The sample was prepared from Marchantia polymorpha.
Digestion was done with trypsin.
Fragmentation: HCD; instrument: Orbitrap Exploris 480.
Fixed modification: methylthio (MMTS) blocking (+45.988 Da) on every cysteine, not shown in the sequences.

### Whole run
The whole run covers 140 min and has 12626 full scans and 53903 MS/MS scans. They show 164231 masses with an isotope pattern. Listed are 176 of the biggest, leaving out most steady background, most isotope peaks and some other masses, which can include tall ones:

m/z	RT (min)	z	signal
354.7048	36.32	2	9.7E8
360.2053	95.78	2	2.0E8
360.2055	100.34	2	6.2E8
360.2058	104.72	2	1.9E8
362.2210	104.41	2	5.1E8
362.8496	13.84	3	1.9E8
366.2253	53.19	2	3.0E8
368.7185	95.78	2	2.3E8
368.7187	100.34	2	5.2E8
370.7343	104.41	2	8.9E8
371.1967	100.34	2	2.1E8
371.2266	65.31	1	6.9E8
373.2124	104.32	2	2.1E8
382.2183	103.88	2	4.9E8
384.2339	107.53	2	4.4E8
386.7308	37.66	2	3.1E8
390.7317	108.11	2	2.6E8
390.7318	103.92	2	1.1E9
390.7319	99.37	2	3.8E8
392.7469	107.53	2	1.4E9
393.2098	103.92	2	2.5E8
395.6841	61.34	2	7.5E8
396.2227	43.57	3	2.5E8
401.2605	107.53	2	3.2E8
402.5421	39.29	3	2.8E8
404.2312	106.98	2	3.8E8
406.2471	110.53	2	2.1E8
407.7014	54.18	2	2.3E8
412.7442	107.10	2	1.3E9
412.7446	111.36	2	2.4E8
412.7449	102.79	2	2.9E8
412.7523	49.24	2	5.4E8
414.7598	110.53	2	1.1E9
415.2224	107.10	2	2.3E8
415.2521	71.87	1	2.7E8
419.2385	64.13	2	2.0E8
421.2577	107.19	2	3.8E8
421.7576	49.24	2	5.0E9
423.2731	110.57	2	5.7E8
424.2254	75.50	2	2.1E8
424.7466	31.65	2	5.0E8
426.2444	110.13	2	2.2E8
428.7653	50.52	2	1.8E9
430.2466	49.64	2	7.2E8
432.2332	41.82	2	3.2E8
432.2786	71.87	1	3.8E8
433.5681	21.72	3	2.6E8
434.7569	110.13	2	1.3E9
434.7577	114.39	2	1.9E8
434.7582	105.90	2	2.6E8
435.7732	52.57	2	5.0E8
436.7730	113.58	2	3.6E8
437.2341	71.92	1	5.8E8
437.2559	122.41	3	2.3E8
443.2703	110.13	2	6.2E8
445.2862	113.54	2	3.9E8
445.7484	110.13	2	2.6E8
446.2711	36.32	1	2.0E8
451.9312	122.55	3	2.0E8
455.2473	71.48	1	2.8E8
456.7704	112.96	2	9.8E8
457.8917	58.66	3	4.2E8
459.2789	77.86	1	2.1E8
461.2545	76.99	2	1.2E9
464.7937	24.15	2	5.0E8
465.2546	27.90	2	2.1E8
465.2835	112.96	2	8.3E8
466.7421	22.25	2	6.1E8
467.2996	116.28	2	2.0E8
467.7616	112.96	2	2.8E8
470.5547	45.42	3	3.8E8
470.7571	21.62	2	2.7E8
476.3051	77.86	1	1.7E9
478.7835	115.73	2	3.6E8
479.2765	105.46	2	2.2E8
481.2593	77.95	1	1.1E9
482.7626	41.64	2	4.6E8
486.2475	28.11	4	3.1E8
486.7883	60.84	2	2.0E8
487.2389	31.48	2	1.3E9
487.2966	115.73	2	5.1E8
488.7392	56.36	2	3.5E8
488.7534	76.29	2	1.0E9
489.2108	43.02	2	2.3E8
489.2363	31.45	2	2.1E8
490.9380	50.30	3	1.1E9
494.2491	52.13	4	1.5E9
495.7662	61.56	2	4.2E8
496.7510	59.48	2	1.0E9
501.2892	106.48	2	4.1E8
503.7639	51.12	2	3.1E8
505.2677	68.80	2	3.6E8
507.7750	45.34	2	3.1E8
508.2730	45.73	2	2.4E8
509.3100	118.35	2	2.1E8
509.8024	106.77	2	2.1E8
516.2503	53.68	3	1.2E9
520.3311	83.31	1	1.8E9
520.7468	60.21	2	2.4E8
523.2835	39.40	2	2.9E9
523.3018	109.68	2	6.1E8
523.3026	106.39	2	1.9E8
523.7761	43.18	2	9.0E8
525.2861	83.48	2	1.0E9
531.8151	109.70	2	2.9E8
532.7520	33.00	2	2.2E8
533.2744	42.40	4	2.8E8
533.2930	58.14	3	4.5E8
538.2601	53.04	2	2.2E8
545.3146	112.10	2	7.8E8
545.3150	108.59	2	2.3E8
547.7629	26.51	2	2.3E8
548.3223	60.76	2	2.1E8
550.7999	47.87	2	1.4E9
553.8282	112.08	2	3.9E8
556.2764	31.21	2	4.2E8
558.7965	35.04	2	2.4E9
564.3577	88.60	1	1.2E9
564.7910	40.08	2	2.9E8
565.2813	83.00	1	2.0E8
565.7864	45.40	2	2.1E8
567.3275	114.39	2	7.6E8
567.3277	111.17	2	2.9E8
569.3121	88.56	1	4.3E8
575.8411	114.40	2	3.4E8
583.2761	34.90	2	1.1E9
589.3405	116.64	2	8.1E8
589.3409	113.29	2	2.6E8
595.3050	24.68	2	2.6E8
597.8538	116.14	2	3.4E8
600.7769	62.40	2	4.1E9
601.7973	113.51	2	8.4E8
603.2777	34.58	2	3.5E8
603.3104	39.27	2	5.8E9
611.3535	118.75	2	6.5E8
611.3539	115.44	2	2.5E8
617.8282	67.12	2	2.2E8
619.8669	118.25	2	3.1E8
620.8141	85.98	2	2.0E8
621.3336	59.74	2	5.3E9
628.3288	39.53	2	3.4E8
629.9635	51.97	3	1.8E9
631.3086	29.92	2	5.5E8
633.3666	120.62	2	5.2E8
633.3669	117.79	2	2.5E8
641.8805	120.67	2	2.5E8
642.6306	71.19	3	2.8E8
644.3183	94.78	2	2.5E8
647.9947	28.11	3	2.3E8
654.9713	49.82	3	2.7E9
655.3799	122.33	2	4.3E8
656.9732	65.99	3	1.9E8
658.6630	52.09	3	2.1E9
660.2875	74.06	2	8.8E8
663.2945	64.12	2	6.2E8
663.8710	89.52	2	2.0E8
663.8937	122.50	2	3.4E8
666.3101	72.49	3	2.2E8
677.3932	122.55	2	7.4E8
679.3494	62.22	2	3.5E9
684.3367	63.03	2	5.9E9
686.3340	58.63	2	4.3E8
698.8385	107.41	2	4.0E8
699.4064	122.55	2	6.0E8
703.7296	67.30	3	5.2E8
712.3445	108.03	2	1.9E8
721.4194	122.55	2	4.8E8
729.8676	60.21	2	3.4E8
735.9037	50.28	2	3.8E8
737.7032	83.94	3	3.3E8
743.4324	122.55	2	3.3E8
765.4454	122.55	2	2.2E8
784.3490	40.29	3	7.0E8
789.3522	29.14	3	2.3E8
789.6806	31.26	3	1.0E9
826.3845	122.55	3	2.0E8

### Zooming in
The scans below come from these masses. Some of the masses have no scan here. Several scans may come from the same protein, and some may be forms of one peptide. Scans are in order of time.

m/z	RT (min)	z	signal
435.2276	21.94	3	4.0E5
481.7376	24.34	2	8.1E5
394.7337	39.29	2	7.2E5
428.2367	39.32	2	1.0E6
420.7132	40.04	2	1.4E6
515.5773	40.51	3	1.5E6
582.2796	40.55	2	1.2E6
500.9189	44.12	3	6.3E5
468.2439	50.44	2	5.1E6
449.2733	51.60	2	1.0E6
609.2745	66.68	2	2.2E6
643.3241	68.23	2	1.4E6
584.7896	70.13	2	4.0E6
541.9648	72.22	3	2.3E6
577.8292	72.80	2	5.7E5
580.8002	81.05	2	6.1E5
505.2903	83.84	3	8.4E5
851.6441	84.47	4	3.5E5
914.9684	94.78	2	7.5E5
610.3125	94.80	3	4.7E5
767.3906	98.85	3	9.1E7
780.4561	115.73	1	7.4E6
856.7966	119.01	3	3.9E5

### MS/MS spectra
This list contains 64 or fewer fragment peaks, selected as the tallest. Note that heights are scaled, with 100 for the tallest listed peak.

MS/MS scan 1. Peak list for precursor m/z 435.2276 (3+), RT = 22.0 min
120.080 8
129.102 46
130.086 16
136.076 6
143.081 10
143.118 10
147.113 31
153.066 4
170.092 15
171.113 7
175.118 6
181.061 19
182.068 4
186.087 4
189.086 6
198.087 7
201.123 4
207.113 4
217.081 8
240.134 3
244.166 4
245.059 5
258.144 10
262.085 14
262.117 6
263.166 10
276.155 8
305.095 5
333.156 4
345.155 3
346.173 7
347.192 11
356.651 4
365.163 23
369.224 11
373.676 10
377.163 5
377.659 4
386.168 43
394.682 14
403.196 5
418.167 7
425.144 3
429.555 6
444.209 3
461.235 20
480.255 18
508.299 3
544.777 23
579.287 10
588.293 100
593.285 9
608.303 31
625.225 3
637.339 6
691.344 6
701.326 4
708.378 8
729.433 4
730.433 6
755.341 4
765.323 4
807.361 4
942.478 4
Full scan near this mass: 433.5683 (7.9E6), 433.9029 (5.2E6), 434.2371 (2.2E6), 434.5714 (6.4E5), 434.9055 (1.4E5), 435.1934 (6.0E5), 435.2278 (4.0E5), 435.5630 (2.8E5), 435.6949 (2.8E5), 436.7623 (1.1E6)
Matched peaks: Imm-F at 120.08, y1 at 175.12, y4^2+ at 263.17, y3 at 369.22, precursor-NH3^3+ at 429.56, y8^2+ at 480.26, y4-NH3 at 508.30, y9^2+ at 544.78, y10^2+ at 588.29, y5-NH3 at 637.34, y6-NH3 at 708.38, y8-NH3 at 942.48
Peptide: KSESFAERPPR [99%]
Probably mixed in: NM[Oxidation]FNAEK (2+), giving y1 at 147.11, b2 at 262.09, y2 at 276.16, y3 at 347.19, y4 at 461.24, y5 at 608.30, y6 at 755.34

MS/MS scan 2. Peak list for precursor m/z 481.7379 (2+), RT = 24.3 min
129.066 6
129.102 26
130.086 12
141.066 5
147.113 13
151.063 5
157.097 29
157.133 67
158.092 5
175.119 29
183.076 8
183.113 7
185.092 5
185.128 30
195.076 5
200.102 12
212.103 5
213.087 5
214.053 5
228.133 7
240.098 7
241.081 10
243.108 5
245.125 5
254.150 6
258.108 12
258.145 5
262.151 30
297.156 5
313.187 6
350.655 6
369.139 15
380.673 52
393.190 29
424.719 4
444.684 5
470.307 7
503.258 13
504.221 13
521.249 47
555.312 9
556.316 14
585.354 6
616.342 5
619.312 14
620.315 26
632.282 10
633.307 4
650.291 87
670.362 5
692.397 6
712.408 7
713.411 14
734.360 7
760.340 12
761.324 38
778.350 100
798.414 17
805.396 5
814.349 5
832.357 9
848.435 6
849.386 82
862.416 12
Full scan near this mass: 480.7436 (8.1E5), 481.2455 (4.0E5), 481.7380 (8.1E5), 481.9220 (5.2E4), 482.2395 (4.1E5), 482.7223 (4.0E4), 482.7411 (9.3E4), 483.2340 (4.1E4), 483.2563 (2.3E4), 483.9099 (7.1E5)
Matched peaks: a2 at 157.13, y1-NH3 at 158.09, y1 at 175.12, b2 at 185.13, int. AQ at 200.10, int. QE-H2O at 240.10, y2-NH3 at 245.13, int. QE at 258.11, y2 at 262.15, b3 at 313.19, y6-H2O^2+ at 380.67, y3 at 393.19, y4-NH3 at 504.22, y4 at 521.25, y5-H2O at 632.28, y5 at 650.29, y6-H2O at 760.34, y6-NH3 at 761.32, y6 at 778.35, y7-NH3 at 832.36, y7 at 849.39
Peptide: LAQEQMSR [99%]

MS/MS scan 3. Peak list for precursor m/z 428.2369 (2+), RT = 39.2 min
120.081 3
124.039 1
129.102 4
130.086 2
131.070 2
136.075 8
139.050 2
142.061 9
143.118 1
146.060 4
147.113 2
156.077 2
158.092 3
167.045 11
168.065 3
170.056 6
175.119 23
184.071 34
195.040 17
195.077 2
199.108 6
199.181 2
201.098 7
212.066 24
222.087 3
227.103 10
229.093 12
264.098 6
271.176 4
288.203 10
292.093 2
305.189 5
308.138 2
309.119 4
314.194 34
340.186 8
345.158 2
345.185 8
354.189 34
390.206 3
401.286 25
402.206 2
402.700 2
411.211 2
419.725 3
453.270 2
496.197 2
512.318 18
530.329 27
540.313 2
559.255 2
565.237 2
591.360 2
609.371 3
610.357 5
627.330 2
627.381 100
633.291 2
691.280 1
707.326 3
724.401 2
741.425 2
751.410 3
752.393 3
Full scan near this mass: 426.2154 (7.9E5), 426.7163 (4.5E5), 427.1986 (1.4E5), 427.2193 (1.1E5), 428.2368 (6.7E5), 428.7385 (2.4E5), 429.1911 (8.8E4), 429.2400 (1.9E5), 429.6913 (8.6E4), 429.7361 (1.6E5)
Matched peaks: y1-NH3 at 158.09, y1 at 175.12, int. PE-CO at 199.11, a2 at 201.10, b2-NH3 at 212.07, int. PE at 227.10, b2 at 229.09, y2-NH3 at 271.18, y2 at 288.20, y5-H2O^2+ at 305.19, b3-H2O at 308.14, b3-NH3 at 309.12, y5^2+ at 314.19, int. PEL at 340.19, y3 at 401.29, precursor-NH3^2+ at 419.73, int. PELL at 453.27, y4-H2O at 512.32, y4 at 530.33, y5-H2O at 609.37, y5-NH3 at 610.36, y5 at 627.38, y6-NH3 at 724.40, y6 at 741.43
Peptide: NNPELLR [99%]

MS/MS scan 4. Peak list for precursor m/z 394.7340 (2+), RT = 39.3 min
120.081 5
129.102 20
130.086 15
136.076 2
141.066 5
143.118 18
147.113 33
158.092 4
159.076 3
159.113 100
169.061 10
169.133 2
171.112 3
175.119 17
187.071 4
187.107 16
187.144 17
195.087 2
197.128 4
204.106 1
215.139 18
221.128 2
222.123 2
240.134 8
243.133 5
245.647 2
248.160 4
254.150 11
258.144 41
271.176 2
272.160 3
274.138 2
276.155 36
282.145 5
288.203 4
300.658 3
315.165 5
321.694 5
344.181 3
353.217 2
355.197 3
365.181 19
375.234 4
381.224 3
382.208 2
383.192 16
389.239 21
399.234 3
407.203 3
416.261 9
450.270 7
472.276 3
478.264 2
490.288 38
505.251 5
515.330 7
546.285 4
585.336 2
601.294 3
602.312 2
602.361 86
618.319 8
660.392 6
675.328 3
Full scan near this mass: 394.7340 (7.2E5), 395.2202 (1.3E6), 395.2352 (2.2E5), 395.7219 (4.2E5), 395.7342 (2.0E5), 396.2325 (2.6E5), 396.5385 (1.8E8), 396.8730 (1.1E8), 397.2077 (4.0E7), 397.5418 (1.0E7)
Matched peaks: y1-NH3 at 158.09, a2 at 159.11, y1 at 175.12, b2 at 187.11, y2-NH3 at 271.18, b3 at 274.14, y2 at 288.20, int. SVQ at 315.17, b4-H2O at 355.20, y3-NH3 at 399.23, y3 at 416.26, y4 at 515.33, y5-NH3 at 585.34, y5 at 602.36
Peptide: SVSVQLR [95%]

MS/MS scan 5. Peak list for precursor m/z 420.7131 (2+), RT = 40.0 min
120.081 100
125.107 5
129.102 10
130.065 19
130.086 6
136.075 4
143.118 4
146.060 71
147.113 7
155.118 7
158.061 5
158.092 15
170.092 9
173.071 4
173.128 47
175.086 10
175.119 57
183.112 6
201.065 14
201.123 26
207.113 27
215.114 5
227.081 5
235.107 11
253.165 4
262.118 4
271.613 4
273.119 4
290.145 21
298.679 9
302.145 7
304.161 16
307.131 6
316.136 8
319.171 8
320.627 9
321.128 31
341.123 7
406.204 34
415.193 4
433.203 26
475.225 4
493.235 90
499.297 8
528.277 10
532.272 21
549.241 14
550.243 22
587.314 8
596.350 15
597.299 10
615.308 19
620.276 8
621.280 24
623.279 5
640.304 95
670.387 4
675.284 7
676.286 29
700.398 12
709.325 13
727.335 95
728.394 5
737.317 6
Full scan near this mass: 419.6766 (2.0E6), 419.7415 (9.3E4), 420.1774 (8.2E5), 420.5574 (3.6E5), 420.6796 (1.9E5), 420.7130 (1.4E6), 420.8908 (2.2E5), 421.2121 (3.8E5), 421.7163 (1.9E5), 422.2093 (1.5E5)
Matched peaks: Imm-F at 120.08, y1-NH3 at 158.09, a2 at 173.13, y1 at 175.12, b2-H2O at 183.11, b2 at 201.12, int. SF-CO at 207.11, y2-NH3 at 215.11, int. SF at 235.11, y3-NH3 at 302.15, y3 at 319.17, y4 at 406.20, y5-H2O at 475.23, y5 at 493.24, y6-NH3 at 623.28, y6 at 640.30, y7-H2O at 709.33, y7 at 727.34
Peptide: LSFSSSGR [99%]
Probably mixed in: LREESLVEER (3+), giving y2 at 304.16, y3 at 433.20, b4 at 528.28, y4 at 532.27, b5 at 615.31, b6 at 728.39

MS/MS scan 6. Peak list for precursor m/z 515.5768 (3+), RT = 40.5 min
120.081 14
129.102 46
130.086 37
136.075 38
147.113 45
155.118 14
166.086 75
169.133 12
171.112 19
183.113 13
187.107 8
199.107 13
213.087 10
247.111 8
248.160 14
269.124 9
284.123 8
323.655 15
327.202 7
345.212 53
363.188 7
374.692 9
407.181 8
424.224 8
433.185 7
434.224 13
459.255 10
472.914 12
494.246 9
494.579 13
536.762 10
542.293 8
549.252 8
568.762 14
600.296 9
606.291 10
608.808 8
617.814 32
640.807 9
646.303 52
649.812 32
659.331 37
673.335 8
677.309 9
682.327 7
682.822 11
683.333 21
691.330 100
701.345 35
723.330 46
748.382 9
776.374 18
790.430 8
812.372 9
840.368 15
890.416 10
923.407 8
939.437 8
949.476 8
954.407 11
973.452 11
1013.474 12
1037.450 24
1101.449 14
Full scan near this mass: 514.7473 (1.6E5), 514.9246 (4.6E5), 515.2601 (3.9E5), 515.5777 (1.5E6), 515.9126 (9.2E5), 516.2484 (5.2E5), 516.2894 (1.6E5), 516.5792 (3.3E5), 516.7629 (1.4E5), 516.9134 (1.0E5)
Matched peaks: Imm-F at 120.08, y1-H2O at 129.10, y1-NH3 at 130.09, Imm-Y at 136.08, y1 at 147.11, b2-CH4SO at 183.11, b2 at 247.11, y2 at 248.16, y3-H2O at 327.20, y3 at 345.21, int. M[Oxidation]ER at 433.19, y4 at 459.26, precursor-CH4SO^3+ at 494.25, precursor-CH4SO^3+ isotope at 494.58, y5-CH4SO at 542.29, y5 at 606.29, y10-CH4SO^2+ at 617.81, y10-H2O^2+ at 640.81, y10^2+ at 649.81, y11-CH4SO^2+ at 691.33, y11^2+ at 723.33, a6 at 748.38, b6 at 776.37, b7 at 939.44, y8-CH4SO at 949.48, y8 at 1013.47
Peptide: VM[Oxidation]ERPFYM[Oxidation]NPTK [99%]
Probably mixed in: KLDAGDTPVPDASEK (3+), giving y3 at 363.19, y4 at 434.22, y5 at 549.25, b6 at 600.30, y6 at 646.30, b7 at 701.35

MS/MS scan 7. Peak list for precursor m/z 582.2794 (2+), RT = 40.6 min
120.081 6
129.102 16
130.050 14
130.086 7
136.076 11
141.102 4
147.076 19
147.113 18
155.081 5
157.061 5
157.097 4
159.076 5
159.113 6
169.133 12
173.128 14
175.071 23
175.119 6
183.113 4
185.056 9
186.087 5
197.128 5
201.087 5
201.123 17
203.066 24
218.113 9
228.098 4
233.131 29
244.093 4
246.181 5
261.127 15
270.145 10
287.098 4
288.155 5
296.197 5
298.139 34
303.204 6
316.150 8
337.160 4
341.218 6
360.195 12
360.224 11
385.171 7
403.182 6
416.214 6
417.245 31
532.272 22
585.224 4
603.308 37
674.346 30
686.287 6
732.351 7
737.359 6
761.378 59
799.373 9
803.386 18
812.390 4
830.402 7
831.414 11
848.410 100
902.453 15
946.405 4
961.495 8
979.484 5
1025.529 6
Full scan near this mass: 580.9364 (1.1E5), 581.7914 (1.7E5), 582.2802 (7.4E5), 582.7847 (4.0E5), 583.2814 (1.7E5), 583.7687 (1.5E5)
Matched peaks: y1-H2O at 129.10, y1-NH3 at 130.09, y1 at 147.11, int. GV at 157.10, int. SA at 159.08, int. SL-CO at 173.13, a2 at 175.07, int. SL-H2O at 183.11, b2-H2O at 185.06, int. SL at 201.12, b2 at 203.07, int. ADG at 244.09, y2 at 246.18, int. DGGG at 287.10, a3 at 288.16, b3-H2O at 298.14, y3 at 303.20, b3 at 316.15, y4 at 360.22, b4-H2O at 385.17, b4 at 403.18, y5 at 417.25, y6 at 532.27, y7 at 603.31, y8 at 674.35, y9 at 761.38, y10-H2O at 830.40, y10 at 848.41, y11 at 961.50
Peptide: DSLSSAADGGGVK [99%]

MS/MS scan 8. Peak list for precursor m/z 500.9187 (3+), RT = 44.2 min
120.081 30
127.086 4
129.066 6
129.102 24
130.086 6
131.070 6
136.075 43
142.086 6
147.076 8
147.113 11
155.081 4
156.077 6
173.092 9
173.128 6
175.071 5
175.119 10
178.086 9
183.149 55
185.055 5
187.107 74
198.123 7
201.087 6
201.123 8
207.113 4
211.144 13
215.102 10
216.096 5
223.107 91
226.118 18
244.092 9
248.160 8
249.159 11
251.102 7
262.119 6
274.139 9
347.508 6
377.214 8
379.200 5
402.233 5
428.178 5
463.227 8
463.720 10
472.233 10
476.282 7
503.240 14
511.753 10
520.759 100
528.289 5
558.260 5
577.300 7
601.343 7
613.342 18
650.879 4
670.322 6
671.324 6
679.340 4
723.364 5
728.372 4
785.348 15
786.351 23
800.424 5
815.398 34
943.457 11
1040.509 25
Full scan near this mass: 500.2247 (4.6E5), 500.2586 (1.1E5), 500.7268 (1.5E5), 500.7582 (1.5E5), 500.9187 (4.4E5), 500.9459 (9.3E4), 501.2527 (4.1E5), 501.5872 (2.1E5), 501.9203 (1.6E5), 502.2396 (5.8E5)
Matched peaks: Imm-Y at 136.08, int. VT-CO at 173.13, y1 at 175.12, int. PL-CO at 183.15, int. PQ-CO at 198.12, int. VT at 201.12, int. PL at 211.14, int. QS at 216.10, a2 at 223.11, int. PQ at 226.12, b2 at 251.10, y3 at 377.21, int. PQSD at 428.18, y8-H2O^2+ at 463.23, y8-NH3^2+ at 463.72, y8^2+ at 472.23, y4 at 476.28, y9-H2O^2+ at 511.75, y9^2+ at 520.76, y10^2+ at 577.30, y5 at 613.34, y6 at 728.37, y7 at 815.40, y8 at 943.46, y9 at 1040.51
Peptide: SYPLPQSDHVTTR [99%]

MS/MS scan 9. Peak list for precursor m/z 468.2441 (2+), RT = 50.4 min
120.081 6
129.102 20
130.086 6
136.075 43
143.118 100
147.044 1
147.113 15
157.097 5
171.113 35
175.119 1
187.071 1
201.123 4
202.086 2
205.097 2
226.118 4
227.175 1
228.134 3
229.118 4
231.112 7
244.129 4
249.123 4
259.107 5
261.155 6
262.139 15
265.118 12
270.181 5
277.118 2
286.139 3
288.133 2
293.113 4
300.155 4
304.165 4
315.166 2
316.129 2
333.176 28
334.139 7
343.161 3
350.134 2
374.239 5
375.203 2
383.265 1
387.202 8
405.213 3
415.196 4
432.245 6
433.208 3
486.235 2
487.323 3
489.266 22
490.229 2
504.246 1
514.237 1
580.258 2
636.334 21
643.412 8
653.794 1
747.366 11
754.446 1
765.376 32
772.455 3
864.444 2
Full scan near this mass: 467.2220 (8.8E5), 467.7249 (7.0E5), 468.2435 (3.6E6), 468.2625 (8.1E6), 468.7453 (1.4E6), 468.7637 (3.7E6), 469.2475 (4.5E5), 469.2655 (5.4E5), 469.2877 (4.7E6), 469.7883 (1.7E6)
Matched peaks: Imm-F at 120.08, y1-H2O at 129.10, y1-NH3 at 130.09, a2 at 143.12, y1 at 147.11, int. GV at 157.10, b2 at 171.11, int. AD at 187.07, int. VE-CO at 201.12, int. FG at 205.10, int. GVA at 228.13, int. VE at 229.12, y2-H2O at 244.13, int. EF-CO at 249.12, int. EF-H2O at 259.11, y2 at 262.14, int. EF at 277.12, int. VAD at 286.14, b3 at 300.16, int. FGV at 304.17, y3-H2O at 315.17, int. EFG-H2O at 316.13, y3 at 333.18, int. EFG at 334.14, int. GVAD at 343.16, int. FGVA at 375.20, y4 at 432.25, int. VEFG at 433.21, b5-H2O at 486.24, y5 at 489.27, b5 at 504.25, y6 at 636.33, y7-H2O at 747.37, y7 at 765.38, y8 at 864.44
Peptide: AVEFGVADK [99%]
Probably mixed in: YEGVILNK (2+), giving y2 at 261.16, b2 at 293.11, b3 at 350.13, y3 at 374.24, y4 at 487.32, y6 at 643.41, y7 at 772.46

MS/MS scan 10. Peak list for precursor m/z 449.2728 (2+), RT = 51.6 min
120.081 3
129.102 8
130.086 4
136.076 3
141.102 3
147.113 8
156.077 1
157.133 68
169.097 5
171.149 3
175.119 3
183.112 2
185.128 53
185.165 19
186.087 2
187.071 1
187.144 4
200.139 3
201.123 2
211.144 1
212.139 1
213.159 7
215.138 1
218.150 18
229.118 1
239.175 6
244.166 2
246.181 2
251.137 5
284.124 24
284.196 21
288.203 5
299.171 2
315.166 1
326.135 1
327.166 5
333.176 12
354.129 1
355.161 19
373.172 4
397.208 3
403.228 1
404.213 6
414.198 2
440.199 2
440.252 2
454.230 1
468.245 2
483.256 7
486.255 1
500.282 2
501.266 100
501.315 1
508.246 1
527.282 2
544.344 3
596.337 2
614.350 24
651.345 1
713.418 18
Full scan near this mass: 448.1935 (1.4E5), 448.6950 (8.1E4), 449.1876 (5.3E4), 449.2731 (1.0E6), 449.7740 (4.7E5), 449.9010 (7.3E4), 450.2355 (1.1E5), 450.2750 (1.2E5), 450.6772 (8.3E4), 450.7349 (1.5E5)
Matched peaks: y1-H2O at 129.10, y1-NH3 at 130.09, int. PA-CO at 141.10, y1 at 147.11, a2 at 157.13, int. PA at 169.10, b2 at 185.13, int. LV-CO at 185.17, int. AD at 187.07, y2-H2O at 200.14, y2-NH3 at 201.12, int. IP at 211.14, int. LV at 213.16, y2 at 218.15, y5^2+ at 251.14, int. PAD at 284.12, b3 at 284.20, y3-H2O at 315.17, y3 at 333.18, int. PADA at 355.16, int. IPAD at 397.21, y4 at 404.21, y5-H2O at 483.26, y5 at 501.27, y6-H2O at 596.34, y6 at 614.35, y7 at 713.42
Peptide: ALVIPADAK [99%]

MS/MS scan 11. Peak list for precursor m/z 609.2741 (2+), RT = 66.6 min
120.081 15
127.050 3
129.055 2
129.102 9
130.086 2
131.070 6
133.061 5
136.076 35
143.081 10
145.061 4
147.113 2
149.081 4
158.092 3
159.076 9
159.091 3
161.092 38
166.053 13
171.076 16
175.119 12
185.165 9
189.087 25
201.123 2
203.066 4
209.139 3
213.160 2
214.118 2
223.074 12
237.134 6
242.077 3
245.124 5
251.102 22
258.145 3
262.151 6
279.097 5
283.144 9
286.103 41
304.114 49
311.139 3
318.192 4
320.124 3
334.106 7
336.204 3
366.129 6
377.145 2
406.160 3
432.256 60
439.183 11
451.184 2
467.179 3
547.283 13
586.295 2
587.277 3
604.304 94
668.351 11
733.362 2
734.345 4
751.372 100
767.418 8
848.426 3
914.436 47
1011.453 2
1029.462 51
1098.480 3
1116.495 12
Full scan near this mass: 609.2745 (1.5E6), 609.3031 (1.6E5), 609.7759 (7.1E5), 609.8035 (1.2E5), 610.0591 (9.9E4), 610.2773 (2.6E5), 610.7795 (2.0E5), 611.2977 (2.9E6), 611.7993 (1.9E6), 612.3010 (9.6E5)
Matched peaks: Imm-F at 120.08, Imm-Y at 136.08, y1-NH3 at 158.09, a2 at 161.09, b2-H2O at 171.08, y1 at 175.12, b2 at 189.09, int. LS at 201.12, int. SD at 203.07, y2-NH3 at 245.12, int. DY-CO at 251.10, int. GLS at 258.15, y2 at 262.15, int. DY at 279.10, int. YF-CO at 283.14, b3-H2O at 286.10, b3 at 304.11, int. YF at 311.14, int. FGD at 320.12, int. SDY at 366.13, int. FGDG at 377.15, y4 at 432.26, a4 at 439.18, b4 at 467.18, y5 at 547.28, y6-H2O at 586.30, y6-NH3 at 587.28, y6 at 604.30, y7-H2O at 733.36, y7-NH3 at 734.35, y7 at 751.37, y8 at 914.44, y9-H2O at 1011.45, y9 at 1029.46, y10-H2O at 1098.48, y10 at 1116.50
Peptide: TSDYFGDGLSR [99%]

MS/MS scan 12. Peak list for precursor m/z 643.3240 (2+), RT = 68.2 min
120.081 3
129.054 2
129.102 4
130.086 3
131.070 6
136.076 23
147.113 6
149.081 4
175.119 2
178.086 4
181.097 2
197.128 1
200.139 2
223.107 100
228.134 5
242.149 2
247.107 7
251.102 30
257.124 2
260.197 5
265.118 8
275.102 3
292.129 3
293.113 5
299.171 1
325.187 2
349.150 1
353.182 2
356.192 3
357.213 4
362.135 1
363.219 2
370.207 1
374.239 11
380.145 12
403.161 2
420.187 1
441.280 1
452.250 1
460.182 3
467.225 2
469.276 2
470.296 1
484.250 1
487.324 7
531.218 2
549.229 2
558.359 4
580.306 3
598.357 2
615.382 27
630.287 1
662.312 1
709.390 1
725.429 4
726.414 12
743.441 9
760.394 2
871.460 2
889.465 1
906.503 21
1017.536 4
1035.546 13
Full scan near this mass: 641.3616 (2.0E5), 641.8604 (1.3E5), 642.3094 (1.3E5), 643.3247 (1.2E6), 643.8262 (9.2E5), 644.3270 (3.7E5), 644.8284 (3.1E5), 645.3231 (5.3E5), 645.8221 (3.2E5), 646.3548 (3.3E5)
Matched peaks: y1-H2O at 129.10, y1-NH3 at 130.09, Imm-Y at 136.08, y1 at 147.11, int. LN-CO at 200.14, a2 at 223.11, int. LN at 228.13, int. GAL at 242.15, b2 at 251.10, int. QGA at 257.12, y2 at 260.20, int. YE-CO at 265.12, int. YE-H2O at 275.10, int. YQ at 292.13, int. YE at 293.11, int. ALN at 299.17, int. YQG at 349.15, int. GALN at 356.19, y3-NH3 at 357.21, b3-H2O at 362.14, int. QGAL at 370.21, y3 at 374.24, b3 at 380.15, int. YQGA at 420.19, y4-NH3 at 470.30, y4 at 487.32, y5 at 558.36, y6-NH3 at 598.36, y6 at 615.38, y7-NH3 at 726.41, y7 at 743.44, y8 at 906.50, y9-H2O at 1017.54, y9 at 1035.55
Peptide: SYEYQGALNLK [99%]

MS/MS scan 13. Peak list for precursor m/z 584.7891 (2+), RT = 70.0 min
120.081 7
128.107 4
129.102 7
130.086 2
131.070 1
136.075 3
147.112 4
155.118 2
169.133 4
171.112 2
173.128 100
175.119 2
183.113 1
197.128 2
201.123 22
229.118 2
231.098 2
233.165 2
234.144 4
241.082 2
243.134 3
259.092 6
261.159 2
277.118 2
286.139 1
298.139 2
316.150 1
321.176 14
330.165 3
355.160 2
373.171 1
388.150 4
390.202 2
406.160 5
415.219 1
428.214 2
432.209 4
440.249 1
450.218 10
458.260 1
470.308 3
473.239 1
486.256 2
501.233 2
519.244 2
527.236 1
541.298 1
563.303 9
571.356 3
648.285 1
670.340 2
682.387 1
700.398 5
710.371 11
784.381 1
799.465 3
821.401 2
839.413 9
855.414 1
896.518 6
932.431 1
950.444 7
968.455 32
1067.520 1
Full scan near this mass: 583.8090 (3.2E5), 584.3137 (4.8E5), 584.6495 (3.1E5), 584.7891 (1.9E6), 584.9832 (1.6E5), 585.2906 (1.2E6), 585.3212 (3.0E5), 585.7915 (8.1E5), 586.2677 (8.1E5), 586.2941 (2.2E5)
Matched peaks: Imm-F at 120.08, y1-H2O at 129.10, y1-NH3 at 130.09, y1 at 147.11, a2 at 173.13, b2-H2O at 183.11, b2 at 201.12, int. VE at 229.12, int. EE-CO at 231.10, int. FL-CO at 233.17, y2 at 234.14, int. EE-H2O at 241.08, int. LE at 243.13, int. EE at 259.09, int. FL at 261.16, int. EF at 277.12, y3 at 321.18, b3 at 330.17, int. EEF-H2O at 388.15, int. EFL at 390.20, int. EEF at 406.16, y4-H2O at 432.21, y4 at 450.22, int. EEFL at 519.24, y5 at 563.30, y6 at 710.37, y7-H2O at 821.40, y7 at 839.41, y8-H2O at 950.44, y8 at 968.46, y9 at 1067.52
Peptide: TVEEFLESSK [99%]
Probably mixed in: TPSAALENAPVETPVVR (3+), giving y1 at 175.12, b3 at 286.14, b5 at 428.21, y4 at 470.31, b6 at 541.30, y5 at 571.36, b7 at 670.34, y6 at 700.40, b8 at 784.38, y7 at 799.47, b9 at 855.41, y8 at 896.52

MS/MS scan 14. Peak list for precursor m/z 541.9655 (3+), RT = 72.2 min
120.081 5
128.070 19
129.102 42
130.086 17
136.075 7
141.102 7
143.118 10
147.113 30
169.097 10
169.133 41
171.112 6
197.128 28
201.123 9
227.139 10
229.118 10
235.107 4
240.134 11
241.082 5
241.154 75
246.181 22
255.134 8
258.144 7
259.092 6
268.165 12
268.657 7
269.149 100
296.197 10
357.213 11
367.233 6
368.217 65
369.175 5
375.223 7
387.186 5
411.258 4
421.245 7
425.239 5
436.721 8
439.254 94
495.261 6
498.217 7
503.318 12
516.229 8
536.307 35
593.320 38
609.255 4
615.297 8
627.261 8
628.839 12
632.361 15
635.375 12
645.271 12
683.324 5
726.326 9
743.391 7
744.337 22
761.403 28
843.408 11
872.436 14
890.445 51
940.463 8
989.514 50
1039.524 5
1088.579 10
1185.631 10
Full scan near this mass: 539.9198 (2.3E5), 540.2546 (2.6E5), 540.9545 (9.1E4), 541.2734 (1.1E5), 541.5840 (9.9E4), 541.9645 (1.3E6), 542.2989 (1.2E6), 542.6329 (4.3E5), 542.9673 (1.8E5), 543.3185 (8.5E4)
Matched peaks: -
Peptide: no reliable match

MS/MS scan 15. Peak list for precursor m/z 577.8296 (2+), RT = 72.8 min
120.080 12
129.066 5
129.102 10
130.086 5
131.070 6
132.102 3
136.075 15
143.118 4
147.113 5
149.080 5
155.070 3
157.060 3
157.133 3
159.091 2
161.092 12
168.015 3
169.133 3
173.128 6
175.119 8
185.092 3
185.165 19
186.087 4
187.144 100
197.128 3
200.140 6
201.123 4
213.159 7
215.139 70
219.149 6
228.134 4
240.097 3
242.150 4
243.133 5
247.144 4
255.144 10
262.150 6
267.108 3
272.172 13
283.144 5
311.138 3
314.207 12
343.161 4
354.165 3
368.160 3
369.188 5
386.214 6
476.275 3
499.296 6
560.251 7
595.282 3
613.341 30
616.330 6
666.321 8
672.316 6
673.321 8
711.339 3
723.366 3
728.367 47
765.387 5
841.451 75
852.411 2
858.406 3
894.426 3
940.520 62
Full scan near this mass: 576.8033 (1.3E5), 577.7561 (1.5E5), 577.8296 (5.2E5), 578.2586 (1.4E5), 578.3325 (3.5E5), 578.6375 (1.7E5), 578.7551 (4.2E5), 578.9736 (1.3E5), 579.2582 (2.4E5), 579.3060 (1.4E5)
Matched peaks: y1 at 175.12, int. LV-CO at 185.17, a2 at 187.14, b2-H2O at 197.13, int. NL-CO at 200.14, int. LV at 213.16, b2 at 215.14, int. NL at 228.13, y2-NH3 at 255.14, y2 at 272.17, b3 at 314.21, int. LDN at 343.16, y3-NH3 at 369.19, y3 at 386.21, y4 at 499.30, y5 at 613.34, y6-NH3 at 711.34, y6 at 728.37, y7 at 841.45, y8 at 940.52
Peptide: TLVLDNLNPR [99%]

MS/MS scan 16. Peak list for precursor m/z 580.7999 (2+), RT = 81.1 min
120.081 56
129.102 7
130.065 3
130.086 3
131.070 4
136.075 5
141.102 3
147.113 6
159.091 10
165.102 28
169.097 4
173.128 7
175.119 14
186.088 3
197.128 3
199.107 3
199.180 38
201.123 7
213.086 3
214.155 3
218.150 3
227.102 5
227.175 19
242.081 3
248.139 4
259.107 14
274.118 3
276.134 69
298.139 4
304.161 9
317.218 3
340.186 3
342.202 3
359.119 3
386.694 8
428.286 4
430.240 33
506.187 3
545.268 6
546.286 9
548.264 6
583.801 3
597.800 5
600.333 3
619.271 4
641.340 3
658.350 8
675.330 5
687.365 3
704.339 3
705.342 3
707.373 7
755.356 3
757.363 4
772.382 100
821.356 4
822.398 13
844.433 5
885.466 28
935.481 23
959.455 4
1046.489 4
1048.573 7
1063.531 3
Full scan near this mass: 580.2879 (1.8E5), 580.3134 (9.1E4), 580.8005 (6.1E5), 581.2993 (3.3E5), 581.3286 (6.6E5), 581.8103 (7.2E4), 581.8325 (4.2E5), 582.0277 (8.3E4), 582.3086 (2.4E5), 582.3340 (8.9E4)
Matched peaks: Imm-F at 120.08, y1 at 175.12, int. PE-CO at 199.11, int. PE at 227.10, a2 at 248.14, b2-NH3 at 259.11, b2 at 276.13, y2 at 304.16, int. IPE at 340.19, y6^2+ at 386.69, y4 at 546.29, y5 at 675.33, y6-NH3 at 755.36, y6 at 772.38, y7 at 885.47
Peptide: FQIPEIEER [99%]

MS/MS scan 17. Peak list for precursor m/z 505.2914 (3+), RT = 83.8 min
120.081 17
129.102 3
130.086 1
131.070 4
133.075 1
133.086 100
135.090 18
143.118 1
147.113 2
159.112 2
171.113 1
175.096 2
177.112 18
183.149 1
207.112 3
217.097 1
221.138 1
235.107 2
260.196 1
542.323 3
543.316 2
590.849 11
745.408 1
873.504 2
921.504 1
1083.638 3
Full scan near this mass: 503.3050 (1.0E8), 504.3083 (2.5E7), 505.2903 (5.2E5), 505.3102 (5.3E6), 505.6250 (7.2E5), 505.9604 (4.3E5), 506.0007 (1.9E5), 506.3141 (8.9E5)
Matched peaks: -
Peptide: no reliable match

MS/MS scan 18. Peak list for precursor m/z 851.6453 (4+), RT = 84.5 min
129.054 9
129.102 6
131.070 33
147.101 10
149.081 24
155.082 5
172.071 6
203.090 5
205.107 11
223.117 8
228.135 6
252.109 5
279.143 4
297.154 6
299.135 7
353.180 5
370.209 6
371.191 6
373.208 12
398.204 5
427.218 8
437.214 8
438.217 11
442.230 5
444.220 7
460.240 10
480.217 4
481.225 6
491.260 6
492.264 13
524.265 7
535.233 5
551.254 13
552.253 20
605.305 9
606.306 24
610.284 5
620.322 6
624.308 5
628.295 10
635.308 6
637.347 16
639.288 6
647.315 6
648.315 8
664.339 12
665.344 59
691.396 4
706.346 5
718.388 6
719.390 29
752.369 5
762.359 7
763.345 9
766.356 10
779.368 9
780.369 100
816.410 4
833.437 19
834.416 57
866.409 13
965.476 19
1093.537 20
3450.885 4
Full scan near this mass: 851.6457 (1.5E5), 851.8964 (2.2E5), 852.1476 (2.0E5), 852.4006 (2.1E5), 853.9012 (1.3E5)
Matched peaks: -
Peptide: unknown

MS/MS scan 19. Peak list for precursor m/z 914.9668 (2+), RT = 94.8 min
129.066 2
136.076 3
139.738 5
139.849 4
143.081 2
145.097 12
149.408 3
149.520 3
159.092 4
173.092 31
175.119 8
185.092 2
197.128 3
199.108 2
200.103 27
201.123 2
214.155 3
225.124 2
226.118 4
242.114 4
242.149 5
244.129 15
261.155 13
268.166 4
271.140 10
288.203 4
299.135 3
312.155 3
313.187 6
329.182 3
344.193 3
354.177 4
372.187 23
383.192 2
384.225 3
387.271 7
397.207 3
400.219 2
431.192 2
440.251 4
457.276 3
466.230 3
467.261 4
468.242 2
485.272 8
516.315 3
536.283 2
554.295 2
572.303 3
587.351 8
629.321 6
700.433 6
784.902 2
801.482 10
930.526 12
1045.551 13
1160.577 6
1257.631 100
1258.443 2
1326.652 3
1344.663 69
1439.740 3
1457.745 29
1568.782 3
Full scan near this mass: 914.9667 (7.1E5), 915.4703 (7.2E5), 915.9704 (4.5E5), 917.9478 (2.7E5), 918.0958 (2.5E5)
Matched peaks: int. AA at 143.08, a2 at 145.10, b2 at 173.09, y1 at 175.12, int. SP at 185.09, int. AQ at 200.10, int. LS at 201.12, int. QL-CO at 214.16, b3-H2O at 226.12, int. QL at 242.15, b3 at 244.13, int. AAQ at 271.14, y2 at 288.20, int. AQL at 313.19, int. QLS at 329.18, a4 at 344.19, b4-H2O at 354.18, b4 at 372.19, int. AAQL at 384.23, y3 at 387.27, int. AQLS at 400.22, a5 at 457.28, b5-H2O at 467.26, b5-NH3 at 468.24, b5 at 485.27, y4 at 516.32, b6-H2O at 554.30, b6 at 572.30, y5 at 587.35, y11^2+ at 629.32, y6 at 700.43, y7 at 801.48, y8 at 930.53, y9 at 1045.55, y10 at 1160.58, y11 at 1257.63, y12-H2O at 1326.65, y12 at 1344.66, y13-H2O at 1439.74, y13 at 1457.75, y14-NH3 at 1568.78
Peptide: TAAQLSPDDETIAEVLR [99%]

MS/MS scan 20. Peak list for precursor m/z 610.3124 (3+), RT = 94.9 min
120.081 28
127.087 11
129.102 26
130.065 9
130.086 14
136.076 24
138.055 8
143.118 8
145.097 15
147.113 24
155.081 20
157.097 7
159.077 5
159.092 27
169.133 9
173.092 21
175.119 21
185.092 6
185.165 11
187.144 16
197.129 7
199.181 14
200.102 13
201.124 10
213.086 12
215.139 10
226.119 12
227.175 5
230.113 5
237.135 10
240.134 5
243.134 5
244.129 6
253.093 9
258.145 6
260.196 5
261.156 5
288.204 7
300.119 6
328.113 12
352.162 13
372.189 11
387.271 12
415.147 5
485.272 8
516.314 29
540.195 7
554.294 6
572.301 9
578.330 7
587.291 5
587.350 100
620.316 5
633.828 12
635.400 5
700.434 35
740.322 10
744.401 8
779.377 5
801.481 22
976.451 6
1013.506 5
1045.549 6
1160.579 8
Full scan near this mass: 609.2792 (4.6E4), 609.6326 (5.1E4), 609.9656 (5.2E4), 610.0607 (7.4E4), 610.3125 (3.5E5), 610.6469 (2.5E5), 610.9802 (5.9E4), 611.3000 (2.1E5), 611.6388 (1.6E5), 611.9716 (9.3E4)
Same neutral mass as scan 19, at another charge and at about the same time. Recurring here: that scan's y2, y3, y4, y5, y6, y7, y9 and y10.
Matched peaks: a2 at 145.10, b2-H2O at 155.08, int. SP-CO at 157.10, b2 at 173.09, y1 at 175.12, int. SP at 185.09, int. TI-CO at 187.14, int. TI-H2O at 197.13, int. AQ at 200.10, int. LS at 201.12, int. PD at 213.09, int. TI at 215.14, b3-H2O at 226.12, b3 at 244.13, y2 at 288.20, int. SPD at 300.12, int. PDD at 328.11, b4 at 372.19, y3 at 387.27, int. SPDD at 415.15, b5 at 485.27, y4 at 516.31, b6-H2O at 554.29, b6 at 572.30, y5 at 587.35, y11-H2O^2+ at 620.32, y6 at 700.43, y7 at 801.48, y9 at 1045.55, y10 at 1160.58
Peptide: TAAQLSPDDETIAEVLR [99%]

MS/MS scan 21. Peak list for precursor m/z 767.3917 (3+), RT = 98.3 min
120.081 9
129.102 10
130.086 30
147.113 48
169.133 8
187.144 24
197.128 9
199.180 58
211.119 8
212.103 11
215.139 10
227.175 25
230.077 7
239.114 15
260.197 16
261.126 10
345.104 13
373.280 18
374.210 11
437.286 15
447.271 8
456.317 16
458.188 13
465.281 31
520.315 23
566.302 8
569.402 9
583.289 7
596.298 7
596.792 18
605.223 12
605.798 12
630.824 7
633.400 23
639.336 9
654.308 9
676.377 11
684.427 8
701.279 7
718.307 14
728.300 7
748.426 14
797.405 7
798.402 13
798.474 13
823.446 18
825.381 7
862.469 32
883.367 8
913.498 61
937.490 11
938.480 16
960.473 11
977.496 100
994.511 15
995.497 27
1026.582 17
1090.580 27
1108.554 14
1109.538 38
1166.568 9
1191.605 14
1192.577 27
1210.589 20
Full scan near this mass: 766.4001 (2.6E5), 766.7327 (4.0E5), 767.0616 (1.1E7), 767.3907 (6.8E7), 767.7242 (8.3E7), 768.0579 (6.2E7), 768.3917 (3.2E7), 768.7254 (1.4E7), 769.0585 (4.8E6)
Matched peaks: -
Peptide: unknown

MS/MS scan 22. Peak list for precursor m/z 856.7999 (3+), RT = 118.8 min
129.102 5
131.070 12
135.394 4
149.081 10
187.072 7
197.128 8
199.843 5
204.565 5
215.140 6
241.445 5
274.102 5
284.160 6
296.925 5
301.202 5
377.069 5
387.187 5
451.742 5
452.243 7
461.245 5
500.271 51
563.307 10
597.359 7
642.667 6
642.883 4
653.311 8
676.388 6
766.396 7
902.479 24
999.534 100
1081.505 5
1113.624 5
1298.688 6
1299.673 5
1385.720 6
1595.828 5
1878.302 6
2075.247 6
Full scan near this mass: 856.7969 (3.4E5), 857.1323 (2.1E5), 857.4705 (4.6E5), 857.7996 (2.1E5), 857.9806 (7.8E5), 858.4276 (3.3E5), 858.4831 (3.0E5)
Matched peaks: y1-H2O at 129.10, int. GE at 187.07, b2-H2O at 197.13, b2 at 215.14, int. SGE at 274.10, b3-H2O at 284.16, int. LSGE at 387.19, y8^2+ at 451.74, y9^2+ at 500.27, y5 at 563.31, b6-H2O at 597.36, int. PPELSE at 653.31, y6 at 676.39, y8 at 902.48, y9 at 999.53, y12 at 1298.69, y13 at 1385.72
Peptide: LTSLSLVNNQLSGEIPPELSELSK [90%]

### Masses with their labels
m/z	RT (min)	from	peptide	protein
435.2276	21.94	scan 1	KSESFAERPPR	Protein kinase domain-containing protein (A0A176VS45)
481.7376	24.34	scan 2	LAQEQMSR	Uncharacterized protein (A0A2R6WLH9)
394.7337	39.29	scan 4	SVSVQLR	AMP-dependent synthetase/ligase domain-containing protein (A0A176VUG2)
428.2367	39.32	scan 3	NNPELLR	Uncharacterized protein (A0A2R6WLH9)
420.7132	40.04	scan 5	LSFSSSGR	Protein kinase domain-containing protein (A0A176VS45)
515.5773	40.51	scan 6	VM[Oxidation]ERPFYM[Oxidation]NPTK	ATP-dependent Clp protease proteolytic subunit (A0A176WA01)
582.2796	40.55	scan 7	DSLSSAADGGGVK	Myb-like domain-containing protein (A0A176W286)
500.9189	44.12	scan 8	SYPLPQSDHVTTR	Protein kinase domain-containing protein (A0A176VS45)
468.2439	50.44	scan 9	AVEFGVADK	ATP-dependent Clp protease proteolytic subunit (A0A176WA01)
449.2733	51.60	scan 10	ALVIPADAK	AMP-dependent synthetase/ligase domain-containing protein (A0A176VUG2)
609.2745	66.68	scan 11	TSDYFGDGLSR	Protein kinase domain-containing protein (A0A176VS45)
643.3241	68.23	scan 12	SYEYQGALNLK	Uncharacterized protein (A0A2R6WLH9)
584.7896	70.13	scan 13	TVEEFLESSK	NmrA-like domain-containing protein (A0A176WN54)
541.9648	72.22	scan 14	unknown	-
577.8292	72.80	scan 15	TLVLDNLNPR	Protein kinase domain-containing protein (A0A176VS45)
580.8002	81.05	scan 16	FQIPEIEER	Myb-like domain-containing protein (A0A176W286)
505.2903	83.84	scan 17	unknown	-
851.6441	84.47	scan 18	unknown	-
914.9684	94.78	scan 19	TAAQLSPDDETIAEVLR	Uncharacterized protein (A0A2R6WLH9)
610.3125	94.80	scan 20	TAAQLSPDDETIAEVLR	Uncharacterized protein (A0A2R6WLH9)
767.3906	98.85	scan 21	unknown	-
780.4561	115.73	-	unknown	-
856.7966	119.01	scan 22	LTSLSLVNNQLSGEIPPELSELSK	Protein kinase domain-containing protein (A0A176VS45)

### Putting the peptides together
- Scans 1, 5, 8, 11, 15 and 22: 6 peptides of Protein kinase domain-containing protein (AXG93_2675s1090, A0A176VS45). These scans cover residues 209-232, 882-894, 1185-1206, 1231-1238 and 1251-1260 of its 1260 residues.
- Scans 2, 3, 12, 19 and 20: 4 peptides of Uncharacterized protein (MARPO_0077s0006, A0A2R6WLH9). These scans cover residues 12-19, 34-40, 96-106 and 204-220 of its 536 residues.
- Scans 4 and 10: 2 peptides of AMP-dependent synthetase/ligase domain-containing protein (AXG93_333s1060, A0A176VUG2). These scans cover residues 314-329 of its 733 residues.
- Scans 6 and 9: 2 peptides of ATP-dependent Clp protease proteolytic subunit (AXG93_1433s1320, A0A176WA01). These scans cover residues 277-297 of its 335 residues.
- Scans 7 and 16: 2 peptides of Myb-like domain-containing protein (AXG93_4009s1140, A0A176W286). These scans cover residues 98-110 and 192-200 of its 559 residues.